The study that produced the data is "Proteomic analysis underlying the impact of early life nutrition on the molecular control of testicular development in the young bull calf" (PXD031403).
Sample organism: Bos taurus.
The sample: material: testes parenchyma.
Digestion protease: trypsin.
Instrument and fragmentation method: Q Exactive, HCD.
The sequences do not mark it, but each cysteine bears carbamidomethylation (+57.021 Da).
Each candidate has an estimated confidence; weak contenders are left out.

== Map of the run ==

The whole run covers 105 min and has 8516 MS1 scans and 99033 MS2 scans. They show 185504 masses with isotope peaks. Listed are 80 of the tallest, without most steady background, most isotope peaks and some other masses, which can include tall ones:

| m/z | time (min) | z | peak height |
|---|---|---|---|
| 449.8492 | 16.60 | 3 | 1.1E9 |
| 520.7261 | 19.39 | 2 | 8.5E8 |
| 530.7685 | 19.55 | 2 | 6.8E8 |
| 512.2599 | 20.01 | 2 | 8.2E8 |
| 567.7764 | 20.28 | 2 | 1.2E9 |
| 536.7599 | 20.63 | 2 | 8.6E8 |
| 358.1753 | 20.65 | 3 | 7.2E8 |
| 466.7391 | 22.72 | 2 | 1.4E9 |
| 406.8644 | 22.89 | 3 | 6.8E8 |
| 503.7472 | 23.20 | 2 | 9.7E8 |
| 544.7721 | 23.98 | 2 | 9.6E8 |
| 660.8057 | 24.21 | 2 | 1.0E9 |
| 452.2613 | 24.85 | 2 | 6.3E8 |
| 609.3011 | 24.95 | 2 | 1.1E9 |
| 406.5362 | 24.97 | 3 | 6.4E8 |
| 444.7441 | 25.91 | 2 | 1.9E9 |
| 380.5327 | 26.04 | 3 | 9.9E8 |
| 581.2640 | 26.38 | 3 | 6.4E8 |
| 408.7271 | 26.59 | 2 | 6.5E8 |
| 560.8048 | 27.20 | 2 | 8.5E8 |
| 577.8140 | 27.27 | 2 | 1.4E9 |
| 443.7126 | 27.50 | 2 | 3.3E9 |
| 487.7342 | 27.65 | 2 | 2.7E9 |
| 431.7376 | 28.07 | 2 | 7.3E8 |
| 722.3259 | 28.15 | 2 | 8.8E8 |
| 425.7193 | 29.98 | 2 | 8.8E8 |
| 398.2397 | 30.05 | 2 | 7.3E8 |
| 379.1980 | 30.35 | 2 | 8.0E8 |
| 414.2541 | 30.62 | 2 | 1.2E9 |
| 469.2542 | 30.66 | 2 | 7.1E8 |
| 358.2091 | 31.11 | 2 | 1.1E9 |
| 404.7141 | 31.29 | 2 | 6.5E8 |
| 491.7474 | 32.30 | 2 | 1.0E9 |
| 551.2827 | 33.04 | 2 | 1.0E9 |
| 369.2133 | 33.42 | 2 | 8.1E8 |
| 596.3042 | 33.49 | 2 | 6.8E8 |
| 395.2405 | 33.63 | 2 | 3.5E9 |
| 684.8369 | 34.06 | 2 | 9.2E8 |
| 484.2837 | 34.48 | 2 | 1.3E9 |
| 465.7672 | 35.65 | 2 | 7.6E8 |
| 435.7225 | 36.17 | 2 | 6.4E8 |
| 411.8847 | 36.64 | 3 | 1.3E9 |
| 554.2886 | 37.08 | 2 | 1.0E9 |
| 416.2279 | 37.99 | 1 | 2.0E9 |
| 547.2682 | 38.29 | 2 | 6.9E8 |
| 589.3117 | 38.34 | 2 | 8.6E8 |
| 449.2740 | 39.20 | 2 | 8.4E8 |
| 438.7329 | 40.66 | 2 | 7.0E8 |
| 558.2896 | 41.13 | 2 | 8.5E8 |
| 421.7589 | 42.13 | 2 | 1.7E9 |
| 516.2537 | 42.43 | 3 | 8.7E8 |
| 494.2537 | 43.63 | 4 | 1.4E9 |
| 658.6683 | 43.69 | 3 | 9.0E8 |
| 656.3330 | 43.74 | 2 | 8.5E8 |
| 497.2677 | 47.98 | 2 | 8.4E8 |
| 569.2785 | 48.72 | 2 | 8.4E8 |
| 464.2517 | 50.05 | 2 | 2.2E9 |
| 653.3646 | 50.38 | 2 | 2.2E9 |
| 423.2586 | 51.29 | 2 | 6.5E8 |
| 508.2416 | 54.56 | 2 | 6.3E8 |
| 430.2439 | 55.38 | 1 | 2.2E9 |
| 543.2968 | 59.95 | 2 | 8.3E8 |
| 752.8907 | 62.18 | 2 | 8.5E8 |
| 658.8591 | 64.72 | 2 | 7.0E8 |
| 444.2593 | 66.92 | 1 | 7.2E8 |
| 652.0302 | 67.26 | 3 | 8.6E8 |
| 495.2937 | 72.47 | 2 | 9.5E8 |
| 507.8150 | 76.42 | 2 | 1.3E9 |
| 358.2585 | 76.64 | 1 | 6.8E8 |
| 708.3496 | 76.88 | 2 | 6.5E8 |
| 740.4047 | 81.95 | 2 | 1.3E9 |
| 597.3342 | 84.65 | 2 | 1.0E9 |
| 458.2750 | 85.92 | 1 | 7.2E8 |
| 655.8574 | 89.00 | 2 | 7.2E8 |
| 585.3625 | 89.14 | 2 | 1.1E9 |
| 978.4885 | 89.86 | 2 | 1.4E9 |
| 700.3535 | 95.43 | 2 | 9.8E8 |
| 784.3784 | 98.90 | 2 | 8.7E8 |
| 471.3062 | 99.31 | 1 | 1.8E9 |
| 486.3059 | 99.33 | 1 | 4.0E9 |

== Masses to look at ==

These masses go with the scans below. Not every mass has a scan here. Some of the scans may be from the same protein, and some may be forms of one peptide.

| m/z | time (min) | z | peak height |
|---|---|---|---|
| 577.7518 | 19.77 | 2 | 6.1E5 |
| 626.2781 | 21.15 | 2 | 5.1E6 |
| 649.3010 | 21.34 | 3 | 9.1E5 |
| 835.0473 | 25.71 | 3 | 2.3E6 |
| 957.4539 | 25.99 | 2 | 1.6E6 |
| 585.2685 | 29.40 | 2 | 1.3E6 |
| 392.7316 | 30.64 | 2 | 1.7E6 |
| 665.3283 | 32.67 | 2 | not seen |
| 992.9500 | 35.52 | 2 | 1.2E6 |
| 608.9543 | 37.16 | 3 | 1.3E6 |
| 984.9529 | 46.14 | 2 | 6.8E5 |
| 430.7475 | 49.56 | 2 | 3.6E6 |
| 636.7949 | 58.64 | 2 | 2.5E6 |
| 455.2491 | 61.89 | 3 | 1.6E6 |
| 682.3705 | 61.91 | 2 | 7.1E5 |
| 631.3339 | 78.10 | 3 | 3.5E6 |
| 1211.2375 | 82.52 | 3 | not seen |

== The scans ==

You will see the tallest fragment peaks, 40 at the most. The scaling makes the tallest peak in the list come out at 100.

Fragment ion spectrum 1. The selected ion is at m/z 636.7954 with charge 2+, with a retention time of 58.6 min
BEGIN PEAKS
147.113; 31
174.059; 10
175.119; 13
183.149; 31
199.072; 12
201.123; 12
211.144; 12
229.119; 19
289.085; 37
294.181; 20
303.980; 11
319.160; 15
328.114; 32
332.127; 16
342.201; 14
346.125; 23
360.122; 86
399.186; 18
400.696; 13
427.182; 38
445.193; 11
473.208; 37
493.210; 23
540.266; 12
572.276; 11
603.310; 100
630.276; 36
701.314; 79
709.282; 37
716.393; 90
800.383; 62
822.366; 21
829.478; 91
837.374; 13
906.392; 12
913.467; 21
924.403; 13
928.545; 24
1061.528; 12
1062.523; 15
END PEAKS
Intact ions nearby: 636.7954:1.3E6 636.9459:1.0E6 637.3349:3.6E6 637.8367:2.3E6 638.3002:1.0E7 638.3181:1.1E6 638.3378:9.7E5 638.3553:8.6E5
Identified fragments:
y_1 +R	175.119
y_5	630.276
y_6 +A	701.314
y_7 +V	800.383
y_7²⁺	400.696
y_8 +L	913.467
b_1 +[Acetyl]-M	174.059
b_2 +D	289.085
b_3 +A	360.122
b_4 +L	473.208
b_5 +V	572.276
a_3	332.127
Peptide matches:
1. [Acetyl]-MDALVAHCSAR: 99%
Source protein: Arginine--tRNA ligase, cytoplasmic (RARS1, A7YW98)

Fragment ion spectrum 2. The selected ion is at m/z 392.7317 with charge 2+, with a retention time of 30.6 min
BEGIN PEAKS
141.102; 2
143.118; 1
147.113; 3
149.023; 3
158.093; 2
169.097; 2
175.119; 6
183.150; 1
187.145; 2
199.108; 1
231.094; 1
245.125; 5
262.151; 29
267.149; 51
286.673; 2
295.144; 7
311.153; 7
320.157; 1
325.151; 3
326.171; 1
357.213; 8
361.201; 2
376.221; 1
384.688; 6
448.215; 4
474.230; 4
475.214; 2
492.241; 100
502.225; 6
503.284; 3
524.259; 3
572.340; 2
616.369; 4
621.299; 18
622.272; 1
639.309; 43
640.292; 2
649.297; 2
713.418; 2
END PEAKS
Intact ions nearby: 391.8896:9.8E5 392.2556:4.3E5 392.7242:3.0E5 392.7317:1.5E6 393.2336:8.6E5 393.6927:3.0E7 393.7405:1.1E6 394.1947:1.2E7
Identified fragments:
y_1 +K	147.113
y_4 +DIQ	503.284
y_5 +L	616.369
y_6 +P	713.418
y_6²⁺	357.213
b_2 +AP	169.097
a_2	141.102
Peptide matches:
1. APLDIQK: 90%
Source protein: Oxysterol-binding protein (OSBPL6, A0A3Q1LQK8)

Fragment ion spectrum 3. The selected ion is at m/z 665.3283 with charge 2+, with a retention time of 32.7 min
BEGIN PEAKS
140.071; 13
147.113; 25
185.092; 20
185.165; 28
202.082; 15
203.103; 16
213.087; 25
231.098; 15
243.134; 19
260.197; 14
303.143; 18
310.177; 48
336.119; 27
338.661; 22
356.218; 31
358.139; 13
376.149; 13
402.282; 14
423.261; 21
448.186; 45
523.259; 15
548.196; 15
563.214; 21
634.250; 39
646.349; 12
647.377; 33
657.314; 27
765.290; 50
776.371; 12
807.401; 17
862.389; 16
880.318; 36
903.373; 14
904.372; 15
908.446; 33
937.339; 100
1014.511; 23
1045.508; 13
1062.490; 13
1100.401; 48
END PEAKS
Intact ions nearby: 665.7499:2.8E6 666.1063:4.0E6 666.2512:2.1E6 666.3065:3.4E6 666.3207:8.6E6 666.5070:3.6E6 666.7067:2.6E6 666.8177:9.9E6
Identified fragments:
y_1 +K	147.113
y_8	862.389
y_10 +SI	1062.490
Peptide matches:
1. APVSICGGENTPK: 65%
Source protein: RING-type E3 ubiquitin transferase (PJA1, Q0V7P2), if the peptide is right

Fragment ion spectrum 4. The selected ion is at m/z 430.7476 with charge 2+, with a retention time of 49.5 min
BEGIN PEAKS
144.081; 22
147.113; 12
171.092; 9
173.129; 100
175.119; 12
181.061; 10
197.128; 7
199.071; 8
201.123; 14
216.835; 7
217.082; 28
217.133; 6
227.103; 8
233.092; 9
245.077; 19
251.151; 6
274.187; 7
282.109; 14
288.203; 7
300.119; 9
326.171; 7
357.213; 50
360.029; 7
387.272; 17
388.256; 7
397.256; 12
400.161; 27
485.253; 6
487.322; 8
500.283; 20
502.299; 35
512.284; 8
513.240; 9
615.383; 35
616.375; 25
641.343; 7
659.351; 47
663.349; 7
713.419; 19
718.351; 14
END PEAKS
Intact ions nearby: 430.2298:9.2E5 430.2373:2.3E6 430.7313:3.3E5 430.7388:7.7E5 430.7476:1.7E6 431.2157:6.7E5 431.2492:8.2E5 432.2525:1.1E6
Identified fragments:
y_1 +K	147.113
y_3 +LQ	388.256
y_4 +V	487.322
y_6 +PE	713.419
y_6²⁺	357.213
a_2	217.133
Peptide matches:
1. FPEVLQK: 99%
Source protein: Arginine--tRNA ligase, cytoplasmic (RARS1, A7YW98)

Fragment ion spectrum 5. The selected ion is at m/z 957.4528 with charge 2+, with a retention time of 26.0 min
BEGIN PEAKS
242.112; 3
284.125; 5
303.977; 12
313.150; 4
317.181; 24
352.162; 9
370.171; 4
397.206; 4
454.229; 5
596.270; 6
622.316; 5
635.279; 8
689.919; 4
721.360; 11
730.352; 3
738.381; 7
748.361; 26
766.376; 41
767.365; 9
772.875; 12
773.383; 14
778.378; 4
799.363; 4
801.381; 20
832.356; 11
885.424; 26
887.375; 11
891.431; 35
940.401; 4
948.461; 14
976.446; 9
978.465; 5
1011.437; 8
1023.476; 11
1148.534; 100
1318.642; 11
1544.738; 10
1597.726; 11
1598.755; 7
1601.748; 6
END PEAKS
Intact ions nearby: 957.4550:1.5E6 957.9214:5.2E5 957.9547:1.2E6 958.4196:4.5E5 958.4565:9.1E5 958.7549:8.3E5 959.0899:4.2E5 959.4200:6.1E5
Identified fragments:
y_3 +P[Oxidation]GK	317.181
y_7	721.360
y_8 +G	778.378
y_9 +P[Oxidation]	891.431
y_10 +S	978.465
y_12 +P[Oxidation]G	1148.534
y_14 +GL	1318.642
y_16 +PE	1544.738
y_16²⁺	772.875
y_17 +G	1601.748
y_17²⁺	801.381
y_19²⁺ +PA	885.424
b_3 +SGP	242.112
b_4 +A	313.150
b_5 +G	370.171
b_7 +PE	596.270
b_9 +GL	766.376
b_12 +P[Oxidation]GS	1023.476
b_18	1597.726
b_18²⁺	799.363
y_13-H2O²⁺	622.316
b_5-H2O	352.162
b_8-H2O	635.279
b_9-H2O	748.361
a_9	738.381
prec-H2O²⁺	948.461
int GPE	284.125
int PEGL	397.206
y_16²⁺+i	773.383
Peptide matches:
1. SGPAGPEGLP[Oxidation]GSP[Oxidation]GPP[Oxidation]GHP[Oxidation]GK: 70%
Source protein: Collagen type IV alpha 3 chain (COL4A3, F1MZU6), if the peptide is right

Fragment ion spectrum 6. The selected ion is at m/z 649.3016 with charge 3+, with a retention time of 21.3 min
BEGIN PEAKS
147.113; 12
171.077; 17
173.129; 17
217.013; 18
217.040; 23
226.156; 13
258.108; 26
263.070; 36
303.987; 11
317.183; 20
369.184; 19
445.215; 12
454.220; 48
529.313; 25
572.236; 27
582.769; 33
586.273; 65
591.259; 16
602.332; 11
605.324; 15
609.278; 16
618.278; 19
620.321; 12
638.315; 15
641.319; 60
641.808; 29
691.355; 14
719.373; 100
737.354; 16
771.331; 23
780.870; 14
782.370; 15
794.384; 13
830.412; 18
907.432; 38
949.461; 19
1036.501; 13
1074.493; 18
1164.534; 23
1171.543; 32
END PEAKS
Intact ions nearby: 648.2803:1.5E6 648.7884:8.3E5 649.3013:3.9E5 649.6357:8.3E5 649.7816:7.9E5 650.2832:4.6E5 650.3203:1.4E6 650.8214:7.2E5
Identified fragments:
y_1 +K	147.113
y_3 +P[Oxidation]G	317.183
y_7	737.354
y_7²⁺	369.184
y_8 +G	794.384
y_9 +P[Oxidation]	907.432
y_9²⁺	454.220
y_12 +P[Oxidation]GS	1164.534
y_12²⁺	582.769
y_16²⁺	780.870
b_3 +SGP[Oxidation]	258.108
b_9	782.370
Peptide matches:
1. SGP[Oxidation]AGPEGLP[Oxidation]GSP[Oxidation]GP[Oxidation]P[Oxidation]GHP[Oxidation]GK: 35%
Source protein: Collagen type IV alpha 3 chain (COL4A3, F1MZU6), if the peptide is right

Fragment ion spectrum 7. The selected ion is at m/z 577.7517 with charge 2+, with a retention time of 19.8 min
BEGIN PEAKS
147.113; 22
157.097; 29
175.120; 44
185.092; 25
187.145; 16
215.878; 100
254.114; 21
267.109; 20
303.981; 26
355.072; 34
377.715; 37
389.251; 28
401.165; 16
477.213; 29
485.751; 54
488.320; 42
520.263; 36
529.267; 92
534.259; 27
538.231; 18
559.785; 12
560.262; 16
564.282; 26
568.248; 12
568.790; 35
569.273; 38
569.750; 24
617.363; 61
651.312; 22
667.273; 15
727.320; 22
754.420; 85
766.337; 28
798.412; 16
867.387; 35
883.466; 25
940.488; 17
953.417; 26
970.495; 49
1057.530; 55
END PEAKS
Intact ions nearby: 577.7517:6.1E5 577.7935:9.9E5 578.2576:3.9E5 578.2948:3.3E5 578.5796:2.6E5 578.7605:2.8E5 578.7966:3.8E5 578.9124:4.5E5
Identified fragments:
y_1 +R	175.120
y_4 +PYE	564.282
y_5 +S	651.312
y_6 +D	766.337
y_7 +T	867.387
Peptide matches:
1. ASETDSPYER: 90%
Source protein: Oxysterol-binding protein (OSBPL6, A0A3Q1LQK8)

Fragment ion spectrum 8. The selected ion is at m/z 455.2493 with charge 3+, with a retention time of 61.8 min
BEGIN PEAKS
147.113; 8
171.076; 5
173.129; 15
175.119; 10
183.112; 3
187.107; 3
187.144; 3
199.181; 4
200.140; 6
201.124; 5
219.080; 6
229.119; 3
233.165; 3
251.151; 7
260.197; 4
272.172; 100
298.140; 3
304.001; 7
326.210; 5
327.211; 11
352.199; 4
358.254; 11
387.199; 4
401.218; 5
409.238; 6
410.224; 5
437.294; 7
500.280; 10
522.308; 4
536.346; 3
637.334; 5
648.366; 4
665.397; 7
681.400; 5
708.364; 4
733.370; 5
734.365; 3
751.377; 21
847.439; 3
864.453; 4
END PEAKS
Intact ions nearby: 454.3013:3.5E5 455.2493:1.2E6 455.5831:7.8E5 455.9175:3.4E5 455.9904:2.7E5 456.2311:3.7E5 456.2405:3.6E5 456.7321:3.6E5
Identified fragments:
y_1 +R	175.119
y_2 +P	272.172
y_3 +D	387.199
y_4 +L	500.280
b_2 +LH	251.151
b_3 +T	352.199
b_5 +LG	522.308
b_6 +D	637.334
b_7 +N	751.377
b_8 +L	864.453
b_7-H2O	733.370
b_8-NH3	847.439
int LD-CO	201.124
int LD	229.119
Peptide matches:
1. LHTLGDNLLDPR: 99%
Source protein: Laminin subunit beta-2 (LAMB2, E1BDK6)

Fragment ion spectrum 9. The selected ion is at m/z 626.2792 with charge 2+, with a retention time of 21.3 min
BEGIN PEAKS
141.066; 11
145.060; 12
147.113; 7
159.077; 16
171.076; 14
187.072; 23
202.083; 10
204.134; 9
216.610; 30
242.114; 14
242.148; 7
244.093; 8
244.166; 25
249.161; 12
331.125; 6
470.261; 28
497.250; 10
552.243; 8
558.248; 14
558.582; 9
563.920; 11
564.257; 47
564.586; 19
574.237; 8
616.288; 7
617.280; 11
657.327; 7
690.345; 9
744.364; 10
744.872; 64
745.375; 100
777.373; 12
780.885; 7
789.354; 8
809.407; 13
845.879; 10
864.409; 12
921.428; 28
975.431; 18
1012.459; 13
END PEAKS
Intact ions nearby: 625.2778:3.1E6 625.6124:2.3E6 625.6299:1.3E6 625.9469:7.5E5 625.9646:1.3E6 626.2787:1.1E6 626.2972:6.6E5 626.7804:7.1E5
Identified fragments:
y_1 +K	147.113
y_2 +P	244.166
y_4 +PE	470.261
y_6 +GY	690.345
y_7 +S	777.373
y_8 +S	864.409
y_9 +G	921.428
b_2 +SG	145.060
b_3 +G	202.083
b_4 +E	331.125
y_5-NH3	616.288
prec-H2O²⁺	617.280
int GGE	244.093
Peptide matches:
1. SGGEGSSGYPEPK: 99%
Source protein: RING-type E3 ubiquitin transferase (PJA1, Q0V7P2)

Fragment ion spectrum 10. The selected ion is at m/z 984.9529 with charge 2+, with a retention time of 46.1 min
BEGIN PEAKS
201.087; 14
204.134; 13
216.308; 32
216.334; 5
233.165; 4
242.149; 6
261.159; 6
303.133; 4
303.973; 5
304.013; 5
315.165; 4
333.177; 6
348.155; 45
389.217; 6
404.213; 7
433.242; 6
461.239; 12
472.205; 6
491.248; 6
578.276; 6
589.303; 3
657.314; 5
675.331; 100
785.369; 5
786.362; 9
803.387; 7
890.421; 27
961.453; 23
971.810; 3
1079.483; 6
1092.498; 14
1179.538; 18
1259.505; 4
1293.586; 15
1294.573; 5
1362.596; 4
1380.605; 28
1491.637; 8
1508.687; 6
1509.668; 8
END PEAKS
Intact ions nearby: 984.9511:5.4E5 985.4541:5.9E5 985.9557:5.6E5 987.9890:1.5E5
Identified fragments:
y_2 +GK	204.134
y_3 +E	333.177
y_4 +A	404.213
y_5 +S	491.248
y_6 +S	578.276
y_7 +P	675.331
y_8 +Q	803.387
y_9 +S	890.421
y_10 +A	961.453
y_11 +M	1092.498
y_12 +S	1179.538
y_14 +SN	1380.605
b_2 +AE	201.087
b_3 +F	348.155
b_4 +L	461.239
b_5 +Q	589.303
b_10	1079.483
b_12 +SQ	1294.573
y_3-H2O	315.165
y_7-H2O	657.314
y_8-NH3	786.362
y_14-H2O	1362.596
y_15-NH3	1491.637
a_4	433.242
int FL-CO	233.165
int LQ	242.149
int FL	261.159
int FLQ	389.217
int PSSAE	472.205
Peptide matches:
1. AEFLQSNSMASQPSSAEGK: 99%
Source protein: RING-type E3 ubiquitin transferase (PJA1, Q0V7P2)

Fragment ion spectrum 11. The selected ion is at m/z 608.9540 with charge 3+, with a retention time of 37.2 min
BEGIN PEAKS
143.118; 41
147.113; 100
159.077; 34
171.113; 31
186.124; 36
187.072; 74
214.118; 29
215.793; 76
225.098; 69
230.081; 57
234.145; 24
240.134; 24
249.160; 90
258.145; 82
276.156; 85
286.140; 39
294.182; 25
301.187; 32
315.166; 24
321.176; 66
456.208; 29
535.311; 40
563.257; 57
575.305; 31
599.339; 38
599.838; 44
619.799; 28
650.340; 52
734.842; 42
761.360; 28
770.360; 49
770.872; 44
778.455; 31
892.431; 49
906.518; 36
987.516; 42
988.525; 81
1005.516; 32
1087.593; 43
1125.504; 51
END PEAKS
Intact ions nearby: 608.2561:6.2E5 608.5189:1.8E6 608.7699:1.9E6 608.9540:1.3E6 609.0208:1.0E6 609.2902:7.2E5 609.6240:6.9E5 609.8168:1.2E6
Identified fragments:
y_1 +K	147.113
y_8	1125.504
y_8²⁺	563.257
y_9²⁺ +L	619.799
y_11²⁺ +TE	734.842
y_12²⁺ +A	770.360
b_2 +GE	187.072
b_3 +V	286.140
y_12-H2O²⁺	761.360
a_2	159.077
a_3	258.145
Peptide matches:
1. GEVATELPCHHYFHK: 90%
Source protein: RING-type E3 ubiquitin transferase (PJA1, Q0V7P2)

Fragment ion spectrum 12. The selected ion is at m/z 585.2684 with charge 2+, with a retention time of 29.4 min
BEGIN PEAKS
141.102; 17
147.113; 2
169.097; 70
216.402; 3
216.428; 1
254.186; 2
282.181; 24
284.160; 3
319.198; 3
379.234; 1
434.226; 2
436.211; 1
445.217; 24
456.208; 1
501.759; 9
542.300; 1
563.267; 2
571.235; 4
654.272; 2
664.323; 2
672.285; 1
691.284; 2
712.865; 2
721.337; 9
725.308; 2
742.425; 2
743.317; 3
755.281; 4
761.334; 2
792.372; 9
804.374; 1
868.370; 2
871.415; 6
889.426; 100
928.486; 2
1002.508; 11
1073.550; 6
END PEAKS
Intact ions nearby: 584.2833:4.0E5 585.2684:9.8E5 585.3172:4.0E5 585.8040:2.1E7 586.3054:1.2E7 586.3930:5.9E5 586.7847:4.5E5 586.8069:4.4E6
Identified fragments:
y_6	755.281
y_7 +I	868.370
y_6-CH4SO	691.284
b_3-H2O	284.160
Peptide matches:
1. STIIGESM[Oxidation]CR: 60%
Source protein: Arginine--tRNA ligase, cytoplasmic (RARS1, A7YW98), if the peptide is right

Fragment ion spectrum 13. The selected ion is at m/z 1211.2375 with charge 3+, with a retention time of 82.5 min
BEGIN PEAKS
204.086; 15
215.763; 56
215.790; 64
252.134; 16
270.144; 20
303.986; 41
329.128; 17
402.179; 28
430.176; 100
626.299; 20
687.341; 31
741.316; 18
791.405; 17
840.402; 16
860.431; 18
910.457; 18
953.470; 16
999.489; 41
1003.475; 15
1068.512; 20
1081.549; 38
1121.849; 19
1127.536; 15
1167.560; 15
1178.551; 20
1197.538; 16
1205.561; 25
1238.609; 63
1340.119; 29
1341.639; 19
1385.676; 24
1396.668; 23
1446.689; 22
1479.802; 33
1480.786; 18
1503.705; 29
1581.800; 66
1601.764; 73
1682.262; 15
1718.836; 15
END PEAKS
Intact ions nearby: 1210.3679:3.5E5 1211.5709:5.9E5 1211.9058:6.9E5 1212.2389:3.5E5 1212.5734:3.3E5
Identified fragments:
y_7	687.341
y_10 +PSQ	999.489
y_13 +PAA	1238.609
y_14 +F	1385.676
y_16 +PV	1581.800
y_16²⁺	791.405
y_17 +H	1718.836
y_18²⁺ +T	910.457
y_20²⁺ +AD	1003.475
y_24²⁺	1167.560
y_27²⁺ +SEE	1340.119
y_28²⁺ +L	1396.668
y_30²⁺ +DV	1503.705
y_32²⁺ +PV	1601.764
b_3 +TPA	270.144
b_4 +C	430.176
b_6 +PV	626.299
b_7 +D	741.316
b_8 +V	840.402
b_9 +L	953.470
b_23²⁺	1197.538
b_3-H2O	252.134
a_4	402.179
prec-NH3³⁺	1205.561
int PAC	329.128
Peptide matches:
1. TPACPVDVLSEEGDGVADTHPVFPAAPSQPGPSSSR: 90%
Source protein: TBC1 domain family member 4 (TBC1D4, E1BPA1)

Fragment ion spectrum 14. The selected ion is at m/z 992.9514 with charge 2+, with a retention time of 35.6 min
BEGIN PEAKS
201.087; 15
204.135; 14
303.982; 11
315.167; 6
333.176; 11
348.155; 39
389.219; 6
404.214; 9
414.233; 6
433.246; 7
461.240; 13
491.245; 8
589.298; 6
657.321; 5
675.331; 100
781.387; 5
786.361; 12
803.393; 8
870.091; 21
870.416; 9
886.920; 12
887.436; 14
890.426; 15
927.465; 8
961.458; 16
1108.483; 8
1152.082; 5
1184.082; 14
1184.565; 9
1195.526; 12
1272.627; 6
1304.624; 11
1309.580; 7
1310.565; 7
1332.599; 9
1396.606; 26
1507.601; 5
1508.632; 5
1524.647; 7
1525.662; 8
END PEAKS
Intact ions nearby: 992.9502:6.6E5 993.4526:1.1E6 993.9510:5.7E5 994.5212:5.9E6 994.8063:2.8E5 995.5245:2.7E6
Relative to scan 10, this peptide measures about 16.00 Da heavier. The peaks in common include scan 10's y_2, y_3, y_4, y_5, y_7, y_8, y_9 and y_10. Shifted by that mass: scan 10's b_12 to 1310.565, y_11 to 1108.483, y_12 to 1195.526, y_14 to 1396.606.
Identified fragments:
y_2 +GK	204.135
y_3 +E	333.176
y_4 +A	404.214
y_5 +S	491.245
y_7 +PS	675.331
y_8 +Q	803.393
y_9 +S	890.426
y_10 +A	961.458
y_11 +M[Oxidation]	1108.483
y_12 +S	1195.526
y_13 +N	1309.580
y_14 +S	1396.606
y_15 +Q	1524.647
b_2 +AE	201.087
b_3 +F	348.155
b_4 +L	461.240
b_5 +Q	589.298
b_12	1310.565
y_3-H2O	315.167
y_7-H2O	657.321
y_8-NH3	786.361
y_14-CH4SO	1332.599
a_4	433.246
int FLQ	389.219
y_15+i	1525.662
Peptide matches:
1. AEFLQSNSM[Oxidation]ASQPSSAEGK: 99%
Source protein: RING-type E3 ubiquitin transferase (PJA1, Q0V7P2)

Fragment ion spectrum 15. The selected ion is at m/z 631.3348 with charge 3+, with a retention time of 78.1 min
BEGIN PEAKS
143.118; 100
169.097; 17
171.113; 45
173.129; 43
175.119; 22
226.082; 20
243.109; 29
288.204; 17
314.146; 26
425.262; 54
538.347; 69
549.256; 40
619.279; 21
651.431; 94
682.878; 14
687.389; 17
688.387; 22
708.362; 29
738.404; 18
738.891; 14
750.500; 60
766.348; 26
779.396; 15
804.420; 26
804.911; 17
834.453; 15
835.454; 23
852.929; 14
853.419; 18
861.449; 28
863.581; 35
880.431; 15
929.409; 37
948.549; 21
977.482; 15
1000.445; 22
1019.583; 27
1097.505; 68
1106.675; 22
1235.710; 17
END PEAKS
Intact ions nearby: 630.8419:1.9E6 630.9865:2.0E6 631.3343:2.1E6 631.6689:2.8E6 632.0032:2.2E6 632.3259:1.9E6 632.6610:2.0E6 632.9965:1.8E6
Identified fragments:
y_1 +R	175.119
y_2 +L	288.204
y_3 +H	425.262
y_4 +L	538.347
y_5 +I	651.431
y_6 +V	750.500
y_7 +L	863.581
y_9 +NE	1106.675
y_10 +E	1235.710
y_11²⁺ +E	682.878
y_13²⁺ +DQ	804.420
y_14²⁺ +N	861.449
b_2 +AV	171.113
y_12-NH3²⁺	738.404
y_14-NH3²⁺	852.929
a_2	143.118
Peptide matches:
1. AVNDQEENELVILHLR: 99%
Source protein: TBC1 domain family member 4 (TBC1D4, E1BPA1)

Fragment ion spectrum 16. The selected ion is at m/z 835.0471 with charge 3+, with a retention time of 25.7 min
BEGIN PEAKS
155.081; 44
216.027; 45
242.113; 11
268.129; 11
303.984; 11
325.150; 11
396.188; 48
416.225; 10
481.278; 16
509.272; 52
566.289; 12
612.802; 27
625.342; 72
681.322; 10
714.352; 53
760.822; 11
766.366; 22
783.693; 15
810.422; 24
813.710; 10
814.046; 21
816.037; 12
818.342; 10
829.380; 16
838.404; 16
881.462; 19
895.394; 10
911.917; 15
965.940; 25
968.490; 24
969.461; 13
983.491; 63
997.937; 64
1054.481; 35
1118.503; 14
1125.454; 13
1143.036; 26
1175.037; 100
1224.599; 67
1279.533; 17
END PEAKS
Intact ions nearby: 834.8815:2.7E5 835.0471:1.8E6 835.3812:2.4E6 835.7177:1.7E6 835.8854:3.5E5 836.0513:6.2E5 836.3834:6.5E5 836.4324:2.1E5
Identified fragments:
y_4	416.225
y_7 +P[Oxidation]GQ	714.352
y_10 +P[Oxidation]GV	983.491
y_13 +P[Oxidation]GA	1224.599
y_13²⁺	612.802
y_16²⁺ +P[Oxidation]GH	766.366
y_18²⁺ +GS	838.404
y_19²⁺ +M[Oxidation]	911.917
y_21²⁺ +GD	997.937
y_22²⁺ +I	1054.481
y_24²⁺ +GA	1118.503
y_25²⁺ +P[Oxidation]	1175.037
y_25³⁺	783.693
y_26³⁺ +P	816.037
b_2 +GP	155.081
b_3 +P[Oxidation]	268.129
b_4 +G	325.150
b_5 +A	396.188
b_6 +I	509.272
b_7 +G	566.289
b_8 +D	681.322
b_14	1279.533
b_17²⁺ +P[Oxidation]GA	760.822
b_20²⁺ +P[Oxidation]GV	895.394
y_21-CH4SO²⁺	965.940
y_25-CH4SO²⁺	1143.036
a_6	481.278
prec-CH4SO³⁺	813.710
prec-NH3³⁺	829.380
int QP[Oxidation]	242.113
prec-CH4SO³⁺+i	814.046
Peptide matches:
1. GPP[Oxidation]GAIGDM[Oxidation]GSP[Oxidation]GHP[Oxidation]GAP[Oxidation]GVP[Oxidation]GQP[Oxidation]GAR: 75%
Source protein: Collagen type IV alpha 3 chain (COL4A3, F1MZU6), if the peptide is right

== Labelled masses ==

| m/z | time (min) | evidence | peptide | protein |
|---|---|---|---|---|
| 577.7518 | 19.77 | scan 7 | ASETDSPYER | OSBPL6 |
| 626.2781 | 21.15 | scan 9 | SGGEGSSGYPEPK | PJA1 |
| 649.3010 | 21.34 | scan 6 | SGP[Oxidation]AGPEGLP[Oxidation]GSP[Oxidation]GP[Oxidation]P[Oxidation]GHP[Oxidation]GK (only a guess) | COL4A3, if the peptide is right |
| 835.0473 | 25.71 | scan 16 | GPP[Oxidation]GAIGDM[Oxidation]GSP[Oxidation]GHP[Oxidation]GAP[Oxidation]GVP[Oxidation]GQP[Oxidation]GAR (uncertain) | COL4A3, if the peptide is right |
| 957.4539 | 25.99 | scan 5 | SGPAGPEGLP[Oxidation]GSP[Oxidation]GPP[Oxidation]GHP[Oxidation]GK (uncertain) | COL4A3, if the peptide is right |
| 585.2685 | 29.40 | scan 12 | STIIGESM[Oxidation]CR (uncertain) | RARS1, if the peptide is right |
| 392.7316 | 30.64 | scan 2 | APLDIQK | OSBPL6 |
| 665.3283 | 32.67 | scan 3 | APVSICGGENTPK (uncertain) | PJA1, if the peptide is right |
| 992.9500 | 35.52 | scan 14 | AEFLQSNSM[Oxidation]ASQPSSAEGK | PJA1 |
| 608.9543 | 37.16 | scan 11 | GEVATELPCHHYFHK | PJA1 |
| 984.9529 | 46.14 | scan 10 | AEFLQSNSMASQPSSAEGK | PJA1 |
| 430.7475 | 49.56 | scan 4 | FPEVLQK | RARS1 |
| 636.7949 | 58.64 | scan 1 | [Acetyl]-MDALVAHCSAR | RARS1 |
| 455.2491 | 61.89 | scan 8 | LHTLGDNLLDPR | LAMB2 |
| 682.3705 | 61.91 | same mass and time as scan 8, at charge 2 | LHTLGDNLLDPR | LAMB2 |
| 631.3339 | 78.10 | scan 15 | AVNDQEENELVILHLR | TBC1D4 |
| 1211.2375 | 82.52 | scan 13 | TPACPVDVLSEEGDGVADTHPVFPAAPSQPGPSSSR | TBC1D4 |

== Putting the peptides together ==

- Scans 1 and 4: 2 peptides of Arginine--tRNA ligase, cytoplasmic (RARS1, A7YW98). These scans cover residues 1-11 and 581-587 of its 660 residues. Scan 12 may belong here too.
- Scans 2 and 7: 2 peptides of Oxysterol-binding protein (OSBPL6, A0A3Q1LQK8). These scans cover residues 121-127 and 640-649 of its 959 residues.
- Scans 9, 10, 11 and 14: 3 peptides of RING-type E3 ubiquitin transferase (PJA1, Q0V7P2). These scans cover residues 140-158, 253-265 and 535-549 of its 573 residues. Scan 3 may belong here too.
- Scans 13 and 15: 2 peptides of TBC1 domain family member 4 (TBC1D4, E1BPA1). These scans cover residues 259-294 and 506-521 of its 1299 residues.